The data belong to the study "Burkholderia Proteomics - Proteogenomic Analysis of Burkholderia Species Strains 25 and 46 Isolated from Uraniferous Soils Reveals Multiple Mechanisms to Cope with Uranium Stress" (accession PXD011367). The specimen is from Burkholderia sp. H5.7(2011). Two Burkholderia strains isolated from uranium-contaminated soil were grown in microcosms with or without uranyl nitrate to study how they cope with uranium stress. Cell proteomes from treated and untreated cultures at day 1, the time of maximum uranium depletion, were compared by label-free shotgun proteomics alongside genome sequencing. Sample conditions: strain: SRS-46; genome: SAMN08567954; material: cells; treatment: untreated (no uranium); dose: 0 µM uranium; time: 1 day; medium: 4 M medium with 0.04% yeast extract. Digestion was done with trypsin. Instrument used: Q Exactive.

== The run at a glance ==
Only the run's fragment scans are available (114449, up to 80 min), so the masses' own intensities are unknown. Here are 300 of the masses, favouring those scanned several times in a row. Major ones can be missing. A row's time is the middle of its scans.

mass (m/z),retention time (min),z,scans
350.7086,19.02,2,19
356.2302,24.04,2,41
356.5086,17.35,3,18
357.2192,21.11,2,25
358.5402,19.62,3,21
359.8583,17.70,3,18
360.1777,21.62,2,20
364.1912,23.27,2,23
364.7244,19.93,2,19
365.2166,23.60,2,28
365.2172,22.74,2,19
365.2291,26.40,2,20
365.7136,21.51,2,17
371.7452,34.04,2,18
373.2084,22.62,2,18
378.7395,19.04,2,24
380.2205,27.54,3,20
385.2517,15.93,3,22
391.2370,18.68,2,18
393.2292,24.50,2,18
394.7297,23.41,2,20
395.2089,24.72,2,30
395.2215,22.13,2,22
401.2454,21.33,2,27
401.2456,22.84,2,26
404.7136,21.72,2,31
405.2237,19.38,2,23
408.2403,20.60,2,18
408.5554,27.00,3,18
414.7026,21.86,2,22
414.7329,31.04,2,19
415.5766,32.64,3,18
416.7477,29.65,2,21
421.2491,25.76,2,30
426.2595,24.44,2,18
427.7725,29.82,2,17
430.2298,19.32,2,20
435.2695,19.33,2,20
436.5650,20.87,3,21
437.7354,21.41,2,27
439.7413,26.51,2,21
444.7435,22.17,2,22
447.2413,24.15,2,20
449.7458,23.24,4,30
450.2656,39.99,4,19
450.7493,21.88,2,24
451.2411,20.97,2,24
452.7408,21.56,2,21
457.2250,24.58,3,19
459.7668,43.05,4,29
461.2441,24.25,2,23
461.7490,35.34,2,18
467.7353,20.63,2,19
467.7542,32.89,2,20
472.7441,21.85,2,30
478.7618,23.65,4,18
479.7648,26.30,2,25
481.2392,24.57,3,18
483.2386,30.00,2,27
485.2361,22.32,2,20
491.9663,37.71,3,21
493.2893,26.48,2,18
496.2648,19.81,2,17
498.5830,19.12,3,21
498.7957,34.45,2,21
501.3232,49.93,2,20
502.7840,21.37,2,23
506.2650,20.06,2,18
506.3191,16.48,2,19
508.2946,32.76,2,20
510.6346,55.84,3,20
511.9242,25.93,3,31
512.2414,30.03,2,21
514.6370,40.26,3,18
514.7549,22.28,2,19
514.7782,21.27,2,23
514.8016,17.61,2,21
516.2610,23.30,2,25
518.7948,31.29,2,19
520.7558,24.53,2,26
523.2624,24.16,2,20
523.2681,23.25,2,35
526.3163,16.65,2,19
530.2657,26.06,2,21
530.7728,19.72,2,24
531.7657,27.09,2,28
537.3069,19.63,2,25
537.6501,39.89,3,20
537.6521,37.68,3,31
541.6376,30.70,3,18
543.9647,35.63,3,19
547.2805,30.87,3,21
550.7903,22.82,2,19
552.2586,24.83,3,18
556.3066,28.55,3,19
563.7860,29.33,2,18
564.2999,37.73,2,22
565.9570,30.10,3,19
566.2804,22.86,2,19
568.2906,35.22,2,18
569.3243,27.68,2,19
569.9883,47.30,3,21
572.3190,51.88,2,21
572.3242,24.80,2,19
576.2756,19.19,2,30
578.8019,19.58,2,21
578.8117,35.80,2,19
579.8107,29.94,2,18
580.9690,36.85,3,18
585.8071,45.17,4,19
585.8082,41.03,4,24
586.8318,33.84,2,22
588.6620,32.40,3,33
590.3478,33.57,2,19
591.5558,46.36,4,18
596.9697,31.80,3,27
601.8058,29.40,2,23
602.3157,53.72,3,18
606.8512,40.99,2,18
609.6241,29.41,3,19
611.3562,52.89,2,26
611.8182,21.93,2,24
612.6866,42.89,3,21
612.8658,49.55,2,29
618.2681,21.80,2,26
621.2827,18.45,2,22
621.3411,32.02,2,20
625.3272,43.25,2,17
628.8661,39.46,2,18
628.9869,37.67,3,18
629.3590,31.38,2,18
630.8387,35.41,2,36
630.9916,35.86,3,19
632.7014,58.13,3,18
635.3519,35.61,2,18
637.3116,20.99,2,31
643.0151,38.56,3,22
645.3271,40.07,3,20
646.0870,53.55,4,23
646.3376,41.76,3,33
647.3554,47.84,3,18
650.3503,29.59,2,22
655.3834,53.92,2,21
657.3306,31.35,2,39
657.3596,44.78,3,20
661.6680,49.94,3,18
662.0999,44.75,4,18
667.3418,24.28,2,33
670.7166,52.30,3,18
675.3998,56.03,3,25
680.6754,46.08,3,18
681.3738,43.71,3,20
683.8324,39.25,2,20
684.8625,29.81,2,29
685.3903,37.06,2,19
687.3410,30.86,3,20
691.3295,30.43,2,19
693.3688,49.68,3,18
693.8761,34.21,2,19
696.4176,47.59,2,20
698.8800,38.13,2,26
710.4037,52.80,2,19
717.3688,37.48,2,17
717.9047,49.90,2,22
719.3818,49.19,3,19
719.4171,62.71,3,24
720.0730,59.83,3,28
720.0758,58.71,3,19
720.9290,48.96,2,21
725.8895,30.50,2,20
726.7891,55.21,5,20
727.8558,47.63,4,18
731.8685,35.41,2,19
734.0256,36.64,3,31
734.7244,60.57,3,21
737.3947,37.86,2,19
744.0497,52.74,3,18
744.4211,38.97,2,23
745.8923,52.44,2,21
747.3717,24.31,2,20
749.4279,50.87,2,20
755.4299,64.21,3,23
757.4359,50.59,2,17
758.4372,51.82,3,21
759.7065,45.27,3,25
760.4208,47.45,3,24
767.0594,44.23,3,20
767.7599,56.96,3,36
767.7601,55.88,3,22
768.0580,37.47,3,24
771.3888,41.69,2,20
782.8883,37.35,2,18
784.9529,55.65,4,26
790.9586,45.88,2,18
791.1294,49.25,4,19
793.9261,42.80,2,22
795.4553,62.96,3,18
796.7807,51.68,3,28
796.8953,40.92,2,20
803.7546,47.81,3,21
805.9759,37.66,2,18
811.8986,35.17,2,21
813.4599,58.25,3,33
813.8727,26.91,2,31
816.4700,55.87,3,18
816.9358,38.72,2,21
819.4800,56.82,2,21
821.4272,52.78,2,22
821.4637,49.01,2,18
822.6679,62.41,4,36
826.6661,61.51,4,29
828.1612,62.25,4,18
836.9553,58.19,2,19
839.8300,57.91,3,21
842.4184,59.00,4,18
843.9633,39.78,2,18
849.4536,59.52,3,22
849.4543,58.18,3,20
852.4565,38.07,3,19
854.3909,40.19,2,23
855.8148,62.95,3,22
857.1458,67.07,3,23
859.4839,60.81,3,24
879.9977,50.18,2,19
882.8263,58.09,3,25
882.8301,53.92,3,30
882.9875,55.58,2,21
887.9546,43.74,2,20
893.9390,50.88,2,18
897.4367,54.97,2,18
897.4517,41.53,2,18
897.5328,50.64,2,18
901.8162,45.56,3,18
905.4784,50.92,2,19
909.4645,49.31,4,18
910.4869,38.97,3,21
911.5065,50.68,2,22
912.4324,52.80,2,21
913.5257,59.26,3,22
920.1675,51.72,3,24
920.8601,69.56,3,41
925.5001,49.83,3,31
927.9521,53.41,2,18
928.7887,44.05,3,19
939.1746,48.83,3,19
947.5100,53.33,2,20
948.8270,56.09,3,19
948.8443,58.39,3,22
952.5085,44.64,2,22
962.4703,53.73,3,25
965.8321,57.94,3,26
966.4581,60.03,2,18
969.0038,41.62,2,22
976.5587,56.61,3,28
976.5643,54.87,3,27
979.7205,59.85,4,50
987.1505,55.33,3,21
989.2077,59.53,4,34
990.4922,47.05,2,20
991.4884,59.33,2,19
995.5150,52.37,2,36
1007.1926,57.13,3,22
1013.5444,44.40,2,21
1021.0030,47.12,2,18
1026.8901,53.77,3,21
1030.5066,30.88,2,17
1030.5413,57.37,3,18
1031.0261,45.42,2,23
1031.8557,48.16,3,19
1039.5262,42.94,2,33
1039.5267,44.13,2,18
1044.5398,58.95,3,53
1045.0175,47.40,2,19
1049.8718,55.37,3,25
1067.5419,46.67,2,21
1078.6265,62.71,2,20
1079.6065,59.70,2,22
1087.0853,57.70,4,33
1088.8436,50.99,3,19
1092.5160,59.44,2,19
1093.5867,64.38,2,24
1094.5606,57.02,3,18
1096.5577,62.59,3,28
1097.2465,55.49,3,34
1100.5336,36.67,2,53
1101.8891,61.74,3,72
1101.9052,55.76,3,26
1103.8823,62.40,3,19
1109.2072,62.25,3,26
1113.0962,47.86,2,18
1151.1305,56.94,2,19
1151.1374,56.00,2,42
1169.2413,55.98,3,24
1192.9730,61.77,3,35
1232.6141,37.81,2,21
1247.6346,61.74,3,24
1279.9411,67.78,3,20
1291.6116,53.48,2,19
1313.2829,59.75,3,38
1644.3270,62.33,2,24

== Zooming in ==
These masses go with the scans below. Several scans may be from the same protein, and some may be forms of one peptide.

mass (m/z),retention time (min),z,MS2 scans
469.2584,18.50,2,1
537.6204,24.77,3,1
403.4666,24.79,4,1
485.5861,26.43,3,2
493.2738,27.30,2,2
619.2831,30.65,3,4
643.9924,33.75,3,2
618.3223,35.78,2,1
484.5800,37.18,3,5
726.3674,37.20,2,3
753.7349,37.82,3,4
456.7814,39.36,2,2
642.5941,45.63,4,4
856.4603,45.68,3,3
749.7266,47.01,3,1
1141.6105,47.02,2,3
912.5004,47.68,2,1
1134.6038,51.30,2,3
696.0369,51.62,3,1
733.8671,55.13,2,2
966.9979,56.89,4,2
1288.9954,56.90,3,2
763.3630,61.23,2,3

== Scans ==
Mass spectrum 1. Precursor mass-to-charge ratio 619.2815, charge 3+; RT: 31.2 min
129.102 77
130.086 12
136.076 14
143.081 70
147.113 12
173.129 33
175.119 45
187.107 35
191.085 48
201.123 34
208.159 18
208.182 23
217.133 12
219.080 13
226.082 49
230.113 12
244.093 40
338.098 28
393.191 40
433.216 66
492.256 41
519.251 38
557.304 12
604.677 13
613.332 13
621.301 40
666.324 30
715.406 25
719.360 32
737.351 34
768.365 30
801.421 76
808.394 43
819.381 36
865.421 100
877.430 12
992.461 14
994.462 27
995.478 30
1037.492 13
Fragment assignments: -
Hits: unknown

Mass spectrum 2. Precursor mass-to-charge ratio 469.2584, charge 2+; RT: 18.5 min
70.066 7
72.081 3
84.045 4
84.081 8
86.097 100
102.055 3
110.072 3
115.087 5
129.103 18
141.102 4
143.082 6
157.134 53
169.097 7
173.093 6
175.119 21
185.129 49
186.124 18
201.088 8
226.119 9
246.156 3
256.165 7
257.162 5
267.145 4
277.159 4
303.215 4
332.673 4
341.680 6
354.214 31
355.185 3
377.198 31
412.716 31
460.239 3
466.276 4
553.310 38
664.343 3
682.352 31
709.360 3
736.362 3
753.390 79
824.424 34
Fragment assignments: 175.119 -> y1, 303.215 -> y2, 466.276 -> y3, 553.310 -> y4, 277.159 -> y4^2, 682.352 -> y5, 341.680 -> y5^2, 753.390 -> y6, 377.198 -> y6^2, 824.424 -> y7, 412.716 -> y7^2, 185.129 -> b2, 256.165 -> b3, 664.343 -> y5-H2O, 332.673 -> y5-H2O^2, 736.362 -> y6-NH3, 157.134 -> a2, 115.087 -> int AA-CO, 143.082 -> int AA, 173.093 -> int AE-CO, 201.088 -> int AE, 84.045 -> imm. E-H2O, 84.081 -> imm. K-NH3, 86.097 -> imm. L/I, 102.055 -> imm. E
Hits:
* LAAESYKR	0.99

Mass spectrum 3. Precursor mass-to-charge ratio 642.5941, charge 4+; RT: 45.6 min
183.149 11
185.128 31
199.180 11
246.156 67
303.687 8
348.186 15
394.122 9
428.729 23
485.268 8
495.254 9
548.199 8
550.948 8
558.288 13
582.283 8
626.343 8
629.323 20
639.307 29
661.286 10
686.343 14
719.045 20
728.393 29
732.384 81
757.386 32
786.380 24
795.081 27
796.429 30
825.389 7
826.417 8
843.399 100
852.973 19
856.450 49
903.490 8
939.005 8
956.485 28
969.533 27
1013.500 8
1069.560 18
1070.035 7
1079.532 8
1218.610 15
Fragment assignments: 246.156 -> y2, 732.384 -> y14^2, 796.429 -> y15^2, 852.973 -> y16^2, 903.490 -> y17^2, 939.005 -> y18^2, 626.343 -> y18^3, 719.045 -> y20^3, 757.386 -> y21^3, 795.081 -> y22^3, 185.128 -> b2, 558.288 -> b5-H2O, 394.122 -> int DYD
Hits:
* ALIDYDATLKPSLSSAGFVTRDAR	0.90
Probable co-eluting peptide: AVSKGDAVQLIGFGSFGSGK (3+), giving 348.186 -> y4, 495.254 -> y5, 629.323 -> b7, 639.307 -> y7, 728.393 -> b8, 786.380 -> y8, 843.399 -> y9, 856.450 -> b9, 956.485 -> y10, 969.533 -> b10, 1069.560 -> y11

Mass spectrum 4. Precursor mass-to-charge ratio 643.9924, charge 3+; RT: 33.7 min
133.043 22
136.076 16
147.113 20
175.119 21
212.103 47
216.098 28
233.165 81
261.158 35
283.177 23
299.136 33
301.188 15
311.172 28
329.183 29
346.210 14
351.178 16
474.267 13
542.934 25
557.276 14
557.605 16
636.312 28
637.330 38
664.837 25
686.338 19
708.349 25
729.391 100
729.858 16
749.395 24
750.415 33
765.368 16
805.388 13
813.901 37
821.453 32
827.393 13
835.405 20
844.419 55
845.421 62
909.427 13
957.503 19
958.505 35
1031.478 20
Fragment assignments: 147.113 -> y1, 346.210 -> y3, 474.267 -> y4, 637.330 -> y5, 750.415 -> y6, 821.453 -> y7, 351.178 -> b3, 636.312 -> b6, 749.395 -> b7, 909.427 -> b8, 329.183 -> y3-NH3, 133.043 -> imm. C(cam), 136.076 -> imm. Y
Hits:
* VNHVGEIC[Carbamidomethyl]AQALYQAQK as its M+1 isotope	0.80
* VNHVGEIC[Carbamidomethyl]AQ[Deamidated]ALYQAQK	0.15
A deamidated peptide is hard to tell from a heavier isotope of the unmodified one.

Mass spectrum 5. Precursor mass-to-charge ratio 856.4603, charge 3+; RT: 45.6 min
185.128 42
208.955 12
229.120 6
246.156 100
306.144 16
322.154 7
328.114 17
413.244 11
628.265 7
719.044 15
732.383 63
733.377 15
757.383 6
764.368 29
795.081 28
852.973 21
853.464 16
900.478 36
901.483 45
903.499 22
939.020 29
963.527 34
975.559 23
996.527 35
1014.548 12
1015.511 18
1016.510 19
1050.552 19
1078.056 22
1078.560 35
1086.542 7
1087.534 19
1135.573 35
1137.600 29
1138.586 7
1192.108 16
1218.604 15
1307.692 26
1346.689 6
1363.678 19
Same neutral mass as scan 3, at another charge and at about the same time. Shared peaks include that scan's b2, y2, y14^2, y16^2, y17^2, y18^2, y21^3 and y22^3.
Fragment assignments: 246.156 -> y2, 732.383 -> y14^2, 852.973 -> y16^2, 903.499 -> y17^2, 939.020 -> y18^2, 996.527 -> y19^2, 1078.056 -> y20^2, 1135.573 -> y21^2, 757.383 -> y21^3, 1192.108 -> y22^2, 795.081 -> y22^3, 185.128 -> b2, 229.120 -> int ID, 1078.560 -> y20^2 M+1
Hits:
* ALIDYDATLKPSLSSAGFVTRDAR	0.90
Probable co-eluting peptide: AAYVGLSSPYGTVTLGR (2+), giving 306.144 -> b3, 963.527 -> y9, 1050.552 -> y10, 1307.692 -> y13

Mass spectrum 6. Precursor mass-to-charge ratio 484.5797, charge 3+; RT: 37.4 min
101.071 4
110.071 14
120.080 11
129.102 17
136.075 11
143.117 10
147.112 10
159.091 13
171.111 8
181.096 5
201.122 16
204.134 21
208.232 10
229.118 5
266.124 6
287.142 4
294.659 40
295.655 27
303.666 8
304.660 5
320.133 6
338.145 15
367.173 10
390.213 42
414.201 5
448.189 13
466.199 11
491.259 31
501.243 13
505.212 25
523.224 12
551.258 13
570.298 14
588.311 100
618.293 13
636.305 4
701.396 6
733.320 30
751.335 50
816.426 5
Fragment assignments: 147.112 -> y1, 204.134 -> y2, 390.213 -> y3, 491.259 -> y4, 588.311 -> y5, 294.659 -> y5^2, 701.396 -> y6, 816.426 -> y7, 338.145 -> b3, 466.199 -> b4, 523.224 -> b5, 636.305 -> b6, 751.335 -> b7, 129.102 -> y1-H2O, 570.298 -> y5-H2O, 320.133 -> b3-H2O, 448.189 -> b4-H2O, 505.212 -> b5-H2O, 618.293 -> b6-H2O, 733.320 -> b7-H2O, 143.117 -> int GI-CO, 171.111 -> int GI, 201.122 -> int ID-CO, 229.118 -> int ID, 266.124 -> int HQ, 101.071 -> imm. Q, 110.071 -> imm. H, 159.091 -> imm. W
Hits:
* EAHQGIDLPTWGK	0.99

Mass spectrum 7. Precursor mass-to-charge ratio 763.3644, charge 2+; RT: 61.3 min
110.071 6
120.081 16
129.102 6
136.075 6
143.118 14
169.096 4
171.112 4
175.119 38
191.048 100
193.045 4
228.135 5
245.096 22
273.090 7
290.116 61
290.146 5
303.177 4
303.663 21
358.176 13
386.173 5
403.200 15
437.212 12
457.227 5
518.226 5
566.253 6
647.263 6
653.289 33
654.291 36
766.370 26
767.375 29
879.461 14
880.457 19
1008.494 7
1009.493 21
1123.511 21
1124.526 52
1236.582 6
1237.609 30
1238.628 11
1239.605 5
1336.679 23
Fragment assignments: 175.119 -> y1, 290.146 -> y2, 437.212 -> y3, 566.253 -> y4, 653.289 -> y5, 766.370 -> y6, 879.461 -> y7, 1008.494 -> y8, 1123.511 -> y9, 191.048 -> b1, 290.116 -> b2, 403.200 -> b3, 518.226 -> b4, 647.263 -> b5, 1236.582 -> b10, 457.227 -> int VLDE, 120.081 -> imm. F
Hits:
* [Carbamyl]-M[Oxidation]VLDELISEFDR	0.90

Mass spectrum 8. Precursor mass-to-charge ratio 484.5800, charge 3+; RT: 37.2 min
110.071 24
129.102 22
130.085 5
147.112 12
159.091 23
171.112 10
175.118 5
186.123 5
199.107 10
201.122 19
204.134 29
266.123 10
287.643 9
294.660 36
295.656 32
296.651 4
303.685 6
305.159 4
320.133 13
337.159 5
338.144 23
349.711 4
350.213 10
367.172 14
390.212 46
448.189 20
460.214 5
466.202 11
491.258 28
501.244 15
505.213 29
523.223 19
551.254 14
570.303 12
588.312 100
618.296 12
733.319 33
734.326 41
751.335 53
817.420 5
Same precursor as scan 6 and at about the same time. Recurring here: scan 6's b5, b7, y1, y2, y3, y4, y5 and y5^2.
Fragment assignments: 147.112 -> y1, 204.134 -> y2, 390.212 -> y3, 491.258 -> y4, 588.312 -> y5, 294.660 -> y5^2, 338.144 -> b3, 466.202 -> b4, 523.223 -> b5, 751.335 -> b7, 129.102 -> y1-H2O, 130.085 -> y1-NH3, 186.123 -> y2-H2O, 570.303 -> y5-H2O, 320.133 -> b3-H2O, 448.189 -> b4-H2O, 505.213 -> b5-H2O, 618.296 -> b6-H2O, 733.319 -> b7-H2O, 171.112 -> int GI, 199.107 -> int PT, 266.123 -> int HQ, 337.159 -> int AHQ, 110.071 -> imm. H, 159.091 -> imm. W
Hits:
* EAHQGIDLPTWGK	0.99

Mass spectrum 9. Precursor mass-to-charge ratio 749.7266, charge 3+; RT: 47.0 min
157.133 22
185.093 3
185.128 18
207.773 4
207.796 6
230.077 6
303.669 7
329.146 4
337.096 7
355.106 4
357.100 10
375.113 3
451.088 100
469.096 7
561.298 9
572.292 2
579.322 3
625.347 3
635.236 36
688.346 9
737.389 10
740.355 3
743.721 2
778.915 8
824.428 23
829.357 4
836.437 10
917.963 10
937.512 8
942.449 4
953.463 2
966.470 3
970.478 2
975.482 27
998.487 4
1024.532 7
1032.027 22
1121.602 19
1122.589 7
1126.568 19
Against scan 5, this peptide measures about 320.20 Da lighter. Recurring here: scan 5's b2. Shifted by that mass, divided by the ion's charge: that scan's y19^2 to 836.437 (y16^2 here), y20^2 to 917.963 (y17^2 here), y21^2 to 975.482 (y18^2 here), y22^2 to 1032.027 (y19^2 here).
Fragment assignments: 579.322 -> y5, 737.389 -> y7, 824.428 -> y8, 937.512 -> y9, 1024.532 -> y10, 1121.602 -> y11, 561.298 -> y11^2, 625.347 -> y12^2, 836.437 -> y16^2, 917.963 -> y17^2, 975.482 -> y18^2, 1032.027 -> y19^2, 185.128 -> b2, 998.487 -> b9, 1126.568 -> b10, 966.470 -> y18-H2O^2, 157.133 -> a2, 743.721 -> precursor-H2O^3, 185.093 -> int PS
Hits:
* ALIDYDATLKPSLSSAGFVTR with a sodium ion in place of a proton (+21.982 Da) (unlocalised)	0.90

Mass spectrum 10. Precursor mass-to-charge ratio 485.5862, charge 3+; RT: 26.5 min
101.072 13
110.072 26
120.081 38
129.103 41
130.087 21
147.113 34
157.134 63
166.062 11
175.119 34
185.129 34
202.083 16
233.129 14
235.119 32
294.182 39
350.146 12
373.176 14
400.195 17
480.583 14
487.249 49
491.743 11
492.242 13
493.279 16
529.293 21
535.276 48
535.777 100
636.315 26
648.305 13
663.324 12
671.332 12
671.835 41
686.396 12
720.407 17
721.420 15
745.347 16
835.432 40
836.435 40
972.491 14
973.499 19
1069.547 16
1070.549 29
Fragment assignments: 147.113 -> y1, 294.182 -> y2, 493.279 -> y4, 720.407 -> y6, 835.432 -> y7, 972.491 -> y8, 1069.547 -> y9, 535.276 -> y9^2, 671.332 -> y12^2, 185.129 -> b2, 129.103 -> y1-H2O, 130.087 -> y1-NH3, 157.134 -> a2, 350.146 -> int PHD, 101.072 -> imm. Q, 110.072 -> imm. H, 120.081 -> imm. F, 836.435 -> y7 M+1
Hits:
* IASNPHDVQAQFK	0.99

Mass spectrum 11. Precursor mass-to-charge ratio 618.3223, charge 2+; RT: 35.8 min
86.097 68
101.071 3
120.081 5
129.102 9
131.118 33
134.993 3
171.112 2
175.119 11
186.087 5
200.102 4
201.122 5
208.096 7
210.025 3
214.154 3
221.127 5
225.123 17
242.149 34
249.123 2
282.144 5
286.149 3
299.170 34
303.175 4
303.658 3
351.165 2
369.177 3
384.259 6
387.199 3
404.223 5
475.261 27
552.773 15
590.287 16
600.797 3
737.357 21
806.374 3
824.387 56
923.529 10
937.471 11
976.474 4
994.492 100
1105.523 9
Fragment assignments: 175.119 -> y1, 303.175 -> y2, 404.223 -> y3, 475.261 -> y4, 590.287 -> y5, 737.357 -> y6, 369.177 -> y6^2, 824.387 -> y7, 937.471 -> y8, 994.492 -> y9, 242.149 -> b2, 299.170 -> b3, 286.149 -> y2-NH3, 387.199 -> y3-NH3, 806.374 -> y7-H2O, 976.474 -> y9-H2O, 1105.523 -> y10-NH3, 552.773 -> y10-H2O^2, 225.123 -> b2-NH3, 282.144 -> b3-NH3, 214.154 -> a2, 171.112 -> int GL, 186.087 -> int QG, 201.122 -> int LS, 86.097 -> imm. L/I, 101.071 -> imm. Q, 120.081 -> imm. F
Hits:
* LQGLSFDATQR	0.99

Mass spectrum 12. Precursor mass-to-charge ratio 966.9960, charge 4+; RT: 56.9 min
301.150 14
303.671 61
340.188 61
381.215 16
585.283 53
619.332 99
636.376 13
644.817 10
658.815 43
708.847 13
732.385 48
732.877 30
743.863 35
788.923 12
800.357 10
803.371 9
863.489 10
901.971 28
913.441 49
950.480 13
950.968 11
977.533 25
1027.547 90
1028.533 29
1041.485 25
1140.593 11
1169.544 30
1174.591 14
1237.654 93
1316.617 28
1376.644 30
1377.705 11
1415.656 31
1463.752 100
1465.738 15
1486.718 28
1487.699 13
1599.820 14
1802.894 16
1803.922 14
Fragment assignments: 381.215 -> y3, 636.376 -> y6, 863.489 -> y8, 977.533 -> y9, 1140.593 -> y10, 1237.654 -> y11, 619.332 -> y11^2, 1463.752 -> y13, 732.385 -> y13^2, 788.923 -> y14^2, 901.971 -> y16^2, 800.357 -> b7, 913.441 -> b8, 1041.485 -> b9, 1169.544 -> b10, 585.283 -> b10^2, 1316.617 -> b11, 658.815 -> b11^2, 1486.718 -> b13, 743.863 -> b13^2, 1599.820 -> b14, 950.480 -> b17^2, 301.150 -> int TQA, 340.188 -> int PEL
Hits:
* LNRDDDAIQQFVAITQAYPELPEPYNNLAALYAK	0.99

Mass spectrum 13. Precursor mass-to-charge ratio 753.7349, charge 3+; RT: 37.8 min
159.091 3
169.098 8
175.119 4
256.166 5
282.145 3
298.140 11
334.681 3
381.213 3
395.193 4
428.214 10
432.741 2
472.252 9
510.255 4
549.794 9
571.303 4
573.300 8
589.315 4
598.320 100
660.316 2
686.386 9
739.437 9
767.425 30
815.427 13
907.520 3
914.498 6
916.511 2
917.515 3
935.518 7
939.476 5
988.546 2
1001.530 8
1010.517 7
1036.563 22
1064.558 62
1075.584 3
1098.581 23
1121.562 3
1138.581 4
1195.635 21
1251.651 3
Fragment assignments: 175.119 -> y1, 472.252 -> y4, 573.300 -> y5, 686.386 -> y6, 815.427 -> y7, 914.498 -> y8, 571.303 -> b5, 334.681 -> b6^2, 298.140 -> int PAE
Hits:
* MSRPVPAPAE[Methyl]PPTVELTPAER	0.35

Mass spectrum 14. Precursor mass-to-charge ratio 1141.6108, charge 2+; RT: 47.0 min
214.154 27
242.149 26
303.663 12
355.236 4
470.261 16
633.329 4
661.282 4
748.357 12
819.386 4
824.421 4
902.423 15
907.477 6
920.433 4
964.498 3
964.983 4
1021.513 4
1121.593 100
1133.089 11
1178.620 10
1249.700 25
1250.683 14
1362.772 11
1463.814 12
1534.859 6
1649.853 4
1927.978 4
Fragment assignments: 824.421 -> y8, 1121.593 -> y11, 1249.700 -> y12, 1362.772 -> y13, 1463.814 -> y14, 1534.859 -> y15, 1649.853 -> y16, 1927.978 -> y18, 964.498 -> y18^2, 242.149 -> b2, 355.236 -> b3, 470.261 -> b4, 633.329 -> b5, 748.357 -> b6, 819.386 -> b7, 920.433 -> b8, 902.423 -> b8-H2O, 214.154 -> a2, 1133.089 -> precursor-NH3^2
Hits:
* [Carbamidomethyl]-ALIDYDATLKPSLSSAGFVTR	0.70

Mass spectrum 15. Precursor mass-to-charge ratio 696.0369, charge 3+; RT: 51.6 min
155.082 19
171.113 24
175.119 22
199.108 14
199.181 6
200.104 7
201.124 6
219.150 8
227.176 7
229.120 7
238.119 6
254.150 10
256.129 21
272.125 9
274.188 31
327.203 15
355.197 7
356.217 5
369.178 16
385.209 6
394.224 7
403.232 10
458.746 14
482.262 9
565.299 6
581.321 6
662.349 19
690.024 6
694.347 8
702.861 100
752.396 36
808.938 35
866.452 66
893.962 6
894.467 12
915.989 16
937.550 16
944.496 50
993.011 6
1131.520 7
Fragment assignments: 175.119 -> y1, 274.188 -> y2, 403.232 -> y3, 394.224 -> y6^2, 458.746 -> y7^2, 702.861 -> y11^2, 752.396 -> y12^2, 808.938 -> y13^2, 866.452 -> y14^2, 915.989 -> y15^2, 944.496 -> y16^2, 662.349 -> y17^3, 199.108 -> b2, 256.129 -> b3, 355.197 -> b4, 694.347 -> y11-NH3^2, 238.119 -> b3-H2O, 565.299 -> b6-H2O, 171.113 -> a2, 327.203 -> a4, 690.024 -> precursor-H2O^3, 155.082 -> int PG, 201.124 -> int DL-CO, 229.120 -> int DL, 254.150 -> int PGV, 272.125 -> int GVD, 369.178 -> int PGVD, 385.209 -> int GVDL, 482.262 -> int PGVDL
Hits:
* TPGVDLVPYIDEIRDEVR	0.99

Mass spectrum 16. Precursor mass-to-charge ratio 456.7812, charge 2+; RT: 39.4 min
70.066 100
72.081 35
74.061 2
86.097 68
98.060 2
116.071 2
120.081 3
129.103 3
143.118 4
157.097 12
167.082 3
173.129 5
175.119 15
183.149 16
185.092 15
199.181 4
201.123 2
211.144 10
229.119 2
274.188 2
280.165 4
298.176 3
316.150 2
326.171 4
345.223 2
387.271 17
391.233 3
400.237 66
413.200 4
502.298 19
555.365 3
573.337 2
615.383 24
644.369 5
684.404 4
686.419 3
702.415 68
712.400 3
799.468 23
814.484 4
Fragment assignments: 175.119 -> y1, 274.188 -> y2, 387.271 -> y3, 502.298 -> y4, 615.383 -> y5, 702.415 -> y6, 799.468 -> y7, 400.237 -> y7^2, 211.144 -> b2, 298.176 -> b3, 684.404 -> y6-H2O, 391.233 -> y7-H2O^2, 280.165 -> b3-H2O, 183.149 -> a2, 157.097 -> int PS-CO, 167.082 -> int PS-H2O, 173.129 -> int SL-CO, 185.092 -> int PS, 201.123 -> int SL, 229.119 -> int LD, 316.150 -> int SLD, 70.066 -> imm. P, 72.081 -> imm. V, 86.097 -> imm. L/I
Hits:
* LPSLDLVR	0.99

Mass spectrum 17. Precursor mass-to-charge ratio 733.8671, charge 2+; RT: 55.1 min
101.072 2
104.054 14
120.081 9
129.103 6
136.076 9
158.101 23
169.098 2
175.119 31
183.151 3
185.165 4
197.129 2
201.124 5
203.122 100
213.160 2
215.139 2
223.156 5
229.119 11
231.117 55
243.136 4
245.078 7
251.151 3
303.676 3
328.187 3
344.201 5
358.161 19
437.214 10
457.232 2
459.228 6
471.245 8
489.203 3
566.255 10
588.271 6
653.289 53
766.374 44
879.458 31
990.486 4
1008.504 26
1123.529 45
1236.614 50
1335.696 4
Relative to scan 7, this peptide measures about 58.99 Da lighter. Shared peaks include scan 7's y1, y3, y4, y5, y6, y7, y8 and y9. Moved by the same mass: that scan's b2 to 231.117, b3 to 344.201, b4 to 459.228, b5 to 588.271.
Fragment assignments: 175.119 -> y1, 437.214 -> y3, 566.255 -> y4, 653.289 -> y5, 766.374 -> y6, 879.458 -> y7, 1008.504 -> y8, 1123.529 -> y9, 1236.614 -> y10, 231.117 -> b2, 344.201 -> b3, 459.228 -> b4, 588.271 -> b5, 990.486 -> y8-H2O, 203.122 -> a2, 185.165 -> int VL-CO, 201.124 -> int IS, 213.160 -> int VL, 215.139 -> int EL-CO, 229.119 -> int LD, 243.136 -> int EL, 245.078 -> int DE, 328.187 -> int VLD, 358.161 -> int LDE, 457.232 -> int VLDE, 471.245 -> int LDEL, 104.054 -> imm. M, 120.081 -> imm. F
Hits:
* MVLDELISEFDR	0.99

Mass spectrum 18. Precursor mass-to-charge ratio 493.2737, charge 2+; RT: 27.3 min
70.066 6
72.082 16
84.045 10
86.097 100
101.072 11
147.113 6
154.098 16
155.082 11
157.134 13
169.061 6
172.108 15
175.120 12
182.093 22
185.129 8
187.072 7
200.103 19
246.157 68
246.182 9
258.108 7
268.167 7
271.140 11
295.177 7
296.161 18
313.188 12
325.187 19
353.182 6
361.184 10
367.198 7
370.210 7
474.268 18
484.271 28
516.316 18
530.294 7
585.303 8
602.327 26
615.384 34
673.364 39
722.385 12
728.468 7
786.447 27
Fragment assignments: 175.120 -> y1, 246.157 -> y2, 361.184 -> y3, 474.268 -> y4, 602.327 -> y5, 673.364 -> y6, 786.447 -> y7, 200.103 -> b2, 313.188 -> b3, 585.303 -> y5-NH3, 182.093 -> b2-H2O, 295.177 -> b3-H2O, 296.161 -> b3-NH3, 367.198 -> b4-NH3, 722.385 -> b7-H2O, 101.072 -> a1, 172.108 -> a2, 484.271 -> precursor-H2O^2, 157.134 -> int AL-CO, 185.129 -> int AL, 187.072 -> int DA, 84.045 -> imm. Q-NH3, 86.097 -> imm. L/I
Hits:
* QALAQLDAR	0.90
* QALAGAIDAR	0.05
The evidence is split between these peptides.

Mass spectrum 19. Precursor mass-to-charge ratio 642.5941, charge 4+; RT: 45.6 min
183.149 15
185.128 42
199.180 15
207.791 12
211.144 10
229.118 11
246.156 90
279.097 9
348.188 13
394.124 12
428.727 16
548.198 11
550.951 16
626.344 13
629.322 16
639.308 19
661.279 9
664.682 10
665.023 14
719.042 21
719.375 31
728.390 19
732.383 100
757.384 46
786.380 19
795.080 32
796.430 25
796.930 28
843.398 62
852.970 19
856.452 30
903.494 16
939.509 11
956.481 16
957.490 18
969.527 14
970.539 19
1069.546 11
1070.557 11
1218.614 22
Same precursor as scan 3 and at about the same time. The peaks in common include that scan's y14^2, y15^2, y16^2, y17^2, y18^3, y20^3, y21^3 and y22^3.
Fragment assignments: 246.156 -> y2, 732.383 -> y14^2, 796.430 -> y15^2, 852.970 -> y16^2, 903.494 -> y17^2, 626.344 -> y18^3, 664.682 -> y19^3, 719.042 -> y20^3, 757.384 -> y21^3, 795.080 -> y22^3, 185.128 -> b2, 1069.546 -> y20-NH3^2, 229.118 -> int ID, 279.097 -> int DY, 394.124 -> int DYD, 665.023 -> y19^3 M+1, 719.375 -> y20^3 M+1, 796.930 -> y15^2 M+1
Hits:
* ALIDYDATLKPSLSSAGFVTRDAR	0.90
Probable co-eluting peptide: AVSKGDAVQLIGFGSFGSGK (3+), giving 348.188 -> y4, 629.322 -> b7, 639.308 -> y7, 728.390 -> b8, 786.380 -> y8, 843.398 -> y9, 856.452 -> b9, 956.481 -> y10

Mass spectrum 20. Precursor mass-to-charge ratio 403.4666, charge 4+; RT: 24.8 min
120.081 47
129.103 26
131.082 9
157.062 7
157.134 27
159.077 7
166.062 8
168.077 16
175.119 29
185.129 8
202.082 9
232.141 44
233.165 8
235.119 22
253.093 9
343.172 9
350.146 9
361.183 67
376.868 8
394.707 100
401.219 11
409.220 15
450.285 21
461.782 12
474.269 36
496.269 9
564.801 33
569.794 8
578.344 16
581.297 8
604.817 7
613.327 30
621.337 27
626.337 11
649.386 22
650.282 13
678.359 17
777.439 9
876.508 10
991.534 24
Compared with scan 10, this peptide measures about 156.10 Da heavier. Shared peaks include that scan's b2. Moved by the same mass, divided by the ion's charge: that scan's y2 to 450.285 (y3 here), y4 to 649.386 (y5 here), y6 to 876.508 (y7 here), y7 to 991.534 (y8 here), y9^2 to 613.327 (y10^2 here).
Fragment assignments: 175.119 -> y1, 450.285 -> y3, 578.344 -> y4, 649.386 -> y5, 777.439 -> y6, 876.508 -> y7, 991.534 -> y8, 496.269 -> y8^2, 564.801 -> y9^2, 376.868 -> y9^3, 613.327 -> y10^2, 409.220 -> y10^3, 185.129 -> b2, 604.817 -> y10-NH3^2, 157.134 -> a2, 350.146 -> int PHD, 120.081 -> imm. F
Hits:
* IASNPHDVQAQFKR	0.99

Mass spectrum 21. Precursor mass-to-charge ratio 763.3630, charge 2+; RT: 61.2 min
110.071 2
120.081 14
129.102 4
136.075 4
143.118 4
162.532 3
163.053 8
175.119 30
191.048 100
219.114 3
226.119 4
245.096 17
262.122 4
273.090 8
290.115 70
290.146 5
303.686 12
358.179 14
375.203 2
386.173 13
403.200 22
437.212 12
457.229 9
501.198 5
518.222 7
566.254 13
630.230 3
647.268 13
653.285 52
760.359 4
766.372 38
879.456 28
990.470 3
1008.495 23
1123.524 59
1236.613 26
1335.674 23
The same precursor as scan 7 and at about the same time. Shared peaks include that scan's y2, y3, y4, y5, y6, y7, y8 and y9.
Fragment assignments: 175.119 -> y1, 290.146 -> y2, 437.212 -> y3, 566.254 -> y4, 653.285 -> y5, 766.372 -> y6, 879.456 -> y7, 1008.495 -> y8, 1123.524 -> y9, 1236.613 -> y10, 1335.674 -> y11, 191.048 -> b1, 290.115 -> b2, 403.200 -> b3, 518.222 -> b4, 647.268 -> b5, 760.359 -> b6, 226.119 -> b2-CH4SO, 163.053 -> a1, 262.122 -> a2, 375.203 -> a3, 457.229 -> int VLDE, 120.081 -> imm. F
Hits:
* [Carbamyl]-M[Oxidation]VLDELISEFDR	0.90

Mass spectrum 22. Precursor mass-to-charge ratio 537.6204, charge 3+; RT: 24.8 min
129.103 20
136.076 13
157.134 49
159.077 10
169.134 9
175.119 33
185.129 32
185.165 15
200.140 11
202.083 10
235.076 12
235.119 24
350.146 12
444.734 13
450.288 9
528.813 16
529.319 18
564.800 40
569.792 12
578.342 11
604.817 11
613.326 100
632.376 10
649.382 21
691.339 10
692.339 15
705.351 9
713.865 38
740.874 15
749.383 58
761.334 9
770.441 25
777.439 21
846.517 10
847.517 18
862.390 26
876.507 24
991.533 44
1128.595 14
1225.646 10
Same neutral mass as scan 20, at another charge and at about the same time. The peaks in common include that scan's y3, y4, y5, y6, y7, y8, y9^2 and y10^2.
Fragment assignments: 175.119 -> y1, 450.288 -> y3, 578.342 -> y4, 649.382 -> y5, 777.439 -> y6, 876.507 -> y7, 991.533 -> y8, 1128.595 -> y9, 564.800 -> y9^2, 1225.646 -> y10, 613.326 -> y10^2, 713.865 -> y12^2, 749.383 -> y13^2, 185.129 -> b2, 604.817 -> y10-NH3^2, 705.351 -> y12-NH3^2, 740.874 -> y13-NH3^2, 157.134 -> a2, 159.077 -> int AS, 202.083 -> int SN, 235.119 -> int PH, 350.146 -> int PHD
Hits:
* IASNPHDVQAQFKR	0.99

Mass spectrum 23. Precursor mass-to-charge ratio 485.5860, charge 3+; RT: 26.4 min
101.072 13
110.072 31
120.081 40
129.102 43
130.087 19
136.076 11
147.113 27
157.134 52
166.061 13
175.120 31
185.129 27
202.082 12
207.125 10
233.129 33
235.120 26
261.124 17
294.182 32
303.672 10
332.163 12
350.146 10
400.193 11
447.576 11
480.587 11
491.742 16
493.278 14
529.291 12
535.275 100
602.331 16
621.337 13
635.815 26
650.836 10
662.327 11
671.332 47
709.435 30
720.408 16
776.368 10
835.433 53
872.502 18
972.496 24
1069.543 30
Same precursor as scan 10 and at about the same time. The peaks in common include scan 10's y2, y4, y6, y7, y8, y9, y9^2 and y12^2.
Fragment assignments: 147.113 -> y1, 294.182 -> y2, 493.278 -> y4, 621.337 -> y5, 720.408 -> y6, 835.433 -> y7, 972.496 -> y8, 1069.543 -> y9, 535.275 -> y9^2, 635.815 -> y11^2, 671.332 -> y12^2, 185.129 -> b2, 129.102 -> y1-H2O, 130.087 -> y1-NH3, 662.327 -> y12-H2O^2, 157.134 -> a2, 202.082 -> int SN, 207.125 -> int PH-CO, 235.120 -> int PH, 350.146 -> int PHD, 101.072 -> imm. Q, 110.072 -> imm. H, 120.081 -> imm. F
Hits:
* IASNPHDVQAQFK	0.99

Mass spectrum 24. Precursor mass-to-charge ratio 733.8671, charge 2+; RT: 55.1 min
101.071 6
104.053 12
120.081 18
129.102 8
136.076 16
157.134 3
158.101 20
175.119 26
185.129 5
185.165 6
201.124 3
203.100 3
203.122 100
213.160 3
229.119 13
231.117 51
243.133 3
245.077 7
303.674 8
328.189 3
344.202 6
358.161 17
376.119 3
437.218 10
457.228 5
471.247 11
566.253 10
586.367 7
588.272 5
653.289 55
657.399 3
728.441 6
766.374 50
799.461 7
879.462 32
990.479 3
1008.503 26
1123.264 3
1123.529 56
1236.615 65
The same precursor as scan 17 and at about the same time. Shared peaks include that scan's y3, y4, y5, y6, y7, y8, y9 and y10.
Fragment assignments: 175.119 -> y1, 437.218 -> y3, 566.253 -> y4, 653.289 -> y5, 766.374 -> y6, 879.462 -> y7, 1008.503 -> y8, 1123.529 -> y9, 1236.615 -> y10, 231.117 -> b2, 344.202 -> b3, 588.272 -> b5, 203.122 -> a2, 185.165 -> int VL-CO, 201.124 -> int IS, 213.160 -> int VL, 229.119 -> int LD, 243.133 -> int EL, 245.077 -> int DE, 328.189 -> int VLD, 358.161 -> int LDE, 457.228 -> int VLDE, 471.247 -> int LDEL, 104.053 -> imm. M, 120.081 -> imm. F
Hits:
* MVLDELISEFDR	0.99

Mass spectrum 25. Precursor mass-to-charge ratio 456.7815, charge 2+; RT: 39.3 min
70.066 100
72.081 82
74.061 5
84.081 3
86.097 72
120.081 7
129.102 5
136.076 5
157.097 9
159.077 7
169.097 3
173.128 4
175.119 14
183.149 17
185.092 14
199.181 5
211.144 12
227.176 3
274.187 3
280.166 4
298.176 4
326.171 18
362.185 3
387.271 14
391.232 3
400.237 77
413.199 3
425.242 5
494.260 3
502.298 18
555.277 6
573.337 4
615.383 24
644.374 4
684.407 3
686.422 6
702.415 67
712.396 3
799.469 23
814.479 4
Same precursor as scan 16 and at about the same time. Recurring here: that scan's y1, y2, y3, y4, y5, y6, y7 and y7^2.
Fragment assignments: 175.119 -> y1, 274.187 -> y2, 387.271 -> y3, 502.298 -> y4, 615.383 -> y5, 702.415 -> y6, 799.469 -> y7, 400.237 -> y7^2, 211.144 -> b2, 298.176 -> b3, 684.407 -> y6-H2O, 391.232 -> y7-H2O^2, 280.166 -> b3-H2O, 183.149 -> a2, 157.097 -> int PS-CO, 185.092 -> int PS, 70.066 -> imm. P, 72.081 -> imm. V, 86.097 -> imm. L/I
Hits:
* LPSLDLVR	0.99

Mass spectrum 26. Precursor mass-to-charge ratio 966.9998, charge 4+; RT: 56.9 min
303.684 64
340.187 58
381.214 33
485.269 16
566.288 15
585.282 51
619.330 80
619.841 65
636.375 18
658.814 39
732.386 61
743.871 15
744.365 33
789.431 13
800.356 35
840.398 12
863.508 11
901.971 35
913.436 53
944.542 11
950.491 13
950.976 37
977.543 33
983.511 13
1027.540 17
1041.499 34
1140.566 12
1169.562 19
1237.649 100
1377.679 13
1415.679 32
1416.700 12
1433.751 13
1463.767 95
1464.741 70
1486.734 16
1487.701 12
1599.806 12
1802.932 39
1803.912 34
Same precursor as scan 12 and at about the same time. The peaks in common include that scan's y6, y8, y9, y11, y11^2, y13, y13^2 and y16^2.
Fragment assignments: 381.214 -> y3, 636.375 -> y6, 863.508 -> y8, 977.543 -> y9, 1237.649 -> y11, 619.330 -> y11^2, 1463.767 -> y13, 732.386 -> y13^2, 1802.932 -> y16, 901.971 -> y16^2, 983.511 -> y17^2, 800.356 -> b7, 913.436 -> b8, 1041.499 -> b9, 1169.562 -> b10, 585.282 -> b10^2, 658.814 -> b11^2, 1415.679 -> b12, 1486.734 -> b13, 743.871 -> b13^2, 1599.806 -> b14, 950.491 -> b17^2, 340.187 -> int PEL, 566.288 -> int PELPE
Hits:
* LNRDDDAIQQFVAITQAYPELPEPYNNLAALYAK	0.90

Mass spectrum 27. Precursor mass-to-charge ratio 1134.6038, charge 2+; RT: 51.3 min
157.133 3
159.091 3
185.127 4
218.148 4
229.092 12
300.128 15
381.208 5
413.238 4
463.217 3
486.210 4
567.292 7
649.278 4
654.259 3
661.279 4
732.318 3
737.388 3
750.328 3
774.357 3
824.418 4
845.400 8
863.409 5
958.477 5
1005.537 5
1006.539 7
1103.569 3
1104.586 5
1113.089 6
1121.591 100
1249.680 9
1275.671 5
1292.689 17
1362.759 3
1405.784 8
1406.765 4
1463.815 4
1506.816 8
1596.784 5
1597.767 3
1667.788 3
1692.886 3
Fragment assignments: 737.388 -> y7, 824.418 -> y8, 1121.591 -> y11, 1292.689 -> y12, 1405.784 -> y13, 1506.816 -> y14, 1692.886 -> y16, 185.127 -> b2, 413.238 -> b4, 863.409 -> b8, 1006.539 -> y10-H2O, 1103.569 -> y11-H2O, 1275.671 -> y12-NH3, 845.400 -> b8-H2O, 958.477 -> b9-H2O, 157.133 -> a2
Hits:
* ALIDYDATLK[Carbamyl]PSLSSAGFVTR	0.40

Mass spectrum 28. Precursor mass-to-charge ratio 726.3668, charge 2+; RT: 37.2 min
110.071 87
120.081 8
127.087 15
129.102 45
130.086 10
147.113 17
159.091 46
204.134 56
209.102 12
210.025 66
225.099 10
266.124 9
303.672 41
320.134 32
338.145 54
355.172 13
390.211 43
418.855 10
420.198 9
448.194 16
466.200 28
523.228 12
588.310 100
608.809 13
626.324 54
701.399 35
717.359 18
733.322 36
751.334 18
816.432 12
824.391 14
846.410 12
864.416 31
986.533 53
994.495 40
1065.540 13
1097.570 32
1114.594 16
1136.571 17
The same neutral mass as scan 8, in a different charge state and at about the same time. Recurring here: that scan's b3, b4, b5, b7, y1, y2, y3 and y5.
Fragment assignments: 147.113 -> y1, 204.134 -> y2, 390.211 -> y3, 588.310 -> y5, 701.399 -> y6, 816.432 -> y7, 986.533 -> y9, 1114.594 -> y10, 626.324 -> y11^2, 338.145 -> b3, 466.200 -> b4, 523.228 -> b5, 751.334 -> b7, 864.416 -> b8, 129.102 -> y1-H2O, 130.086 -> y1-NH3, 1097.570 -> y10-NH3, 320.134 -> b3-H2O, 448.194 -> b4-H2O, 733.322 -> b7-H2O, 846.410 -> b8-H2O, 717.359 -> precursor-H2O^2, 209.102 -> int AH, 266.124 -> int HQ, 110.071 -> imm. H, 159.091 -> imm. W
Hits:
* EAHQGIDLPTWGK	0.99

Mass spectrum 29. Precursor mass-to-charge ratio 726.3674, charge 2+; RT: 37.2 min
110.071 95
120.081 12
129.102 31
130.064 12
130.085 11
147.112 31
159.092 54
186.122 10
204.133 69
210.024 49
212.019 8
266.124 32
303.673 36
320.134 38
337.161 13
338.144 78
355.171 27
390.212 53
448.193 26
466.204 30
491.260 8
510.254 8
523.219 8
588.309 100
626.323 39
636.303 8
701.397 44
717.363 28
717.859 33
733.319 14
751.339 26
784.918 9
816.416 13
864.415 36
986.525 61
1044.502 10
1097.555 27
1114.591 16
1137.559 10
Same precursor as scan 28 and at about the same time. Shared peaks include that scan's y2, y3, y5, y6, y7, y9, y10 and y11^2.
Fragment assignments: 147.112 -> y1, 204.133 -> y2, 390.212 -> y3, 491.260 -> y4, 588.309 -> y5, 701.397 -> y6, 816.416 -> y7, 986.525 -> y9, 1114.591 -> y10, 626.323 -> y11^2, 338.144 -> b3, 466.204 -> b4, 523.219 -> b5, 636.303 -> b6, 751.339 -> b7, 864.415 -> b8, 129.102 -> y1-H2O, 130.085 -> y1-NH3, 186.122 -> y2-H2O, 1097.555 -> y10-NH3, 320.134 -> b3-H2O, 448.193 -> b4-H2O, 733.319 -> b7-H2O, 1044.502 -> b10-H2O, 717.363 -> precursor-H2O^2, 717.859 -> precursor-NH3^2, 266.124 -> int HQ, 337.161 -> int AHQ, 110.071 -> imm. H, 159.092 -> imm. W
Hits:
* EAHQGIDLPTWGK	0.99

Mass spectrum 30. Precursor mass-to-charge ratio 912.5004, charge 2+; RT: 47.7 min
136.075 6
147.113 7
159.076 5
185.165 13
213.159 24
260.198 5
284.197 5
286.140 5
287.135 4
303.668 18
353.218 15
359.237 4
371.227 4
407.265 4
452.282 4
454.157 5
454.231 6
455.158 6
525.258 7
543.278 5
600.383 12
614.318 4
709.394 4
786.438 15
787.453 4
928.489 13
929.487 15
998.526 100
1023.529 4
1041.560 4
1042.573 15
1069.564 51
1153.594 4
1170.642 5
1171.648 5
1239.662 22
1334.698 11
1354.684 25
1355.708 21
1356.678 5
Fragment assignments: -
Hits: no peptide assigned

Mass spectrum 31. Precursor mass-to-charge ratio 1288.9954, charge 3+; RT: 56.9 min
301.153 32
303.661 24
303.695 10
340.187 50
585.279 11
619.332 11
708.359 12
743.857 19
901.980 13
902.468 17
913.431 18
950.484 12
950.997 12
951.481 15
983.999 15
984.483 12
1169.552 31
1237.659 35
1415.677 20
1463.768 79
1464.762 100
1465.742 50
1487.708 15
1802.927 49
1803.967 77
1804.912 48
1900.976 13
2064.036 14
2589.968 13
The same neutral mass as scan 26, in a different charge state and at about the same time. The peaks in common include that scan's b12, b13^2, b17^2, y11, y11^2, y13, y16 and y16^2.
Fragment assignments: 1237.659 -> y11, 619.332 -> y11^2, 1463.768 -> y13, 1802.927 -> y16, 901.980 -> y16^2, 913.431 -> b8, 1169.552 -> b10, 585.279 -> b10^2, 1415.677 -> b12, 708.359 -> b12^2, 743.857 -> b13^2, 950.484 -> b17^2, 301.153 -> int TQA, 340.187 -> int PEL, 1464.762 -> y13 M+1
Hits:
* LNRDDDAIQQFVAITQAYPELPEPYNNLAALYAK	0.60

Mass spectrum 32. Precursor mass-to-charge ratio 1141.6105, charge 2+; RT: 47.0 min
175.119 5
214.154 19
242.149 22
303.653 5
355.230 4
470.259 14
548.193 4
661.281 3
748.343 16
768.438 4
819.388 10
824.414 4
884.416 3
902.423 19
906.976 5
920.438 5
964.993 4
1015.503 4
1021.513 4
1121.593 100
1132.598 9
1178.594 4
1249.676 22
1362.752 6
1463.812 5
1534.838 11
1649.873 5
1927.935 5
Fragment assignments: 175.119 -> y1, 824.414 -> y8, 1121.593 -> y11, 1249.676 -> y12, 1362.752 -> y13, 1463.812 -> y14, 1534.838 -> y15, 1649.873 -> y16, 906.976 -> y17^2, 1927.935 -> y18, 242.149 -> b2, 355.230 -> b3, 470.259 -> b4, 748.343 -> b6, 819.388 -> b7, 920.438 -> b8, 902.423 -> b8-H2O, 1015.503 -> b9-H2O, 214.154 -> a2, 1132.598 -> precursor-H2O^2
Hits:
* [Carbamidomethyl]-ALIDYDATLKPSLSSAGFVTR	0.75

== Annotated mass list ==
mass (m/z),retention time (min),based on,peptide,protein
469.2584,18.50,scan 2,LAAESYKR,Tetratricopeptide repeat family protein (A0AA88Z802)
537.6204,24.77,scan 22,IASNPHDVQAQFKR,Tetratricopeptide repeat family protein (A0AA88Z802)
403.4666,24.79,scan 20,IASNPHDVQAQFKR,Tetratricopeptide repeat family protein (A0AA88Z802)
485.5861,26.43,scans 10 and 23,IASNPHDVQAQFK,Tetratricopeptide repeat family protein (A0AA88Z802)
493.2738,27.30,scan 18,QALAQLDAR,Tetratricopeptide repeat family protein (A0AA88Z802)
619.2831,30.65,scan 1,not assigned,-
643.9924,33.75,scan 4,VNHVGEIC[Carbamidomethyl]AQALYQAQK as its M+1 isotope (uncertain),coq7
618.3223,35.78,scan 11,LQGLSFDATQR,DUF3564 family protein (A0A1B4LLN3)
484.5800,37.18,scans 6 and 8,EAHQGIDLPTWGK,DUF3564 family protein (A0A1B4LLN3)
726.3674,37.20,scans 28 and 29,EAHQGIDLPTWGK,DUF3564 family protein (A0A1B4LLN3)
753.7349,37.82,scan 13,MSRPVPAPAE[Methyl]PPTVELTPAER (only a guess),"coq7, if the peptide is right"
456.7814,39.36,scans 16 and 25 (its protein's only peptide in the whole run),LPSLDLVR,"Bacterial regulatory helix-turn-helix, lysR family protein (A0AA89CI14) (rests on one peptide)"
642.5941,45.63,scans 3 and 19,ALIDYDATLKPSLSSAGFVTRDAR,rpsI
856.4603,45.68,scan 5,ALIDYDATLKPSLSSAGFVTRDAR,rpsI
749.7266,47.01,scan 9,"ALIDYDATLKPSLSSAGFVTR and a sodium ion in place of a proton (+21.982 Da), position not fixed by the fragments",rpsI
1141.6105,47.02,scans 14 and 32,[Carbamidomethyl]-ALIDYDATLKPSLSSAGFVTR (uncertain),"rpsI, if the peptide is right"
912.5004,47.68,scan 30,not assigned,-
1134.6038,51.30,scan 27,ALIDYDATLK[Carbamyl]PSLSSAGFVTR (only a guess),"rpsI, if the peptide is right"
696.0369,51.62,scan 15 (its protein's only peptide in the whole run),TPGVDLVPYIDEIRDEVR,pncB (rests on one peptide)
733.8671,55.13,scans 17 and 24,MVLDELISEFDR,coq7
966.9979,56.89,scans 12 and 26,LNRDDDAIQQFVAITQAYPELPEPYNNLAALYAK,Tetratricopeptide repeat family protein (A0AA88Z802)
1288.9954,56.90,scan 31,LNRDDDAIQQFVAITQAYPELPEPYNNLAALYAK (uncertain),"Tetratricopeptide repeat family protein (A0AA88Z802), if the peptide is right"
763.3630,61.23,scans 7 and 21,[Carbamyl]-M[Oxidation]VLDELISEFDR,coq7

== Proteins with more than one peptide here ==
- Scans 2, 10, 12, 18, 20, 22, 23 and 26: 5 peptides of Tetratricopeptide repeat family protein (DM43_4121, A0AA88Z802, Burkholderia cepacia). These scans cover residues 58-80, 87-120 and 155-162 of its 240 residues. Scan 31 may belong here too.
- Scans 3, 5, 9 and 19: 2 peptides of Small ribosomal subunit protein uS9 (rpsI, A0A081UZZ0, Burkholderia cepacia). These scans cover residues 86-109 of its 130 residues. Scans 14, 27 and 32 may belong here too.
- Scans 4, 7, 17, 21 and 24: 2 peptides of 3-demethoxyubiquinol 3-hydroxylase (coq7, A0AAW3NA18, Burkholderia ubonensis). These scans cover residues 1-12 and 52-68 of its 208 residues. Scan 13 may belong here too.
- Scans 6, 8, 11, 28 and 29: 2 peptides of DUF3564 family protein (WJ35_24000, A0A1B4LLN3, Burkholderia ubonensis). These scans cover residues 33-45 and 67-77 of its 114 residues.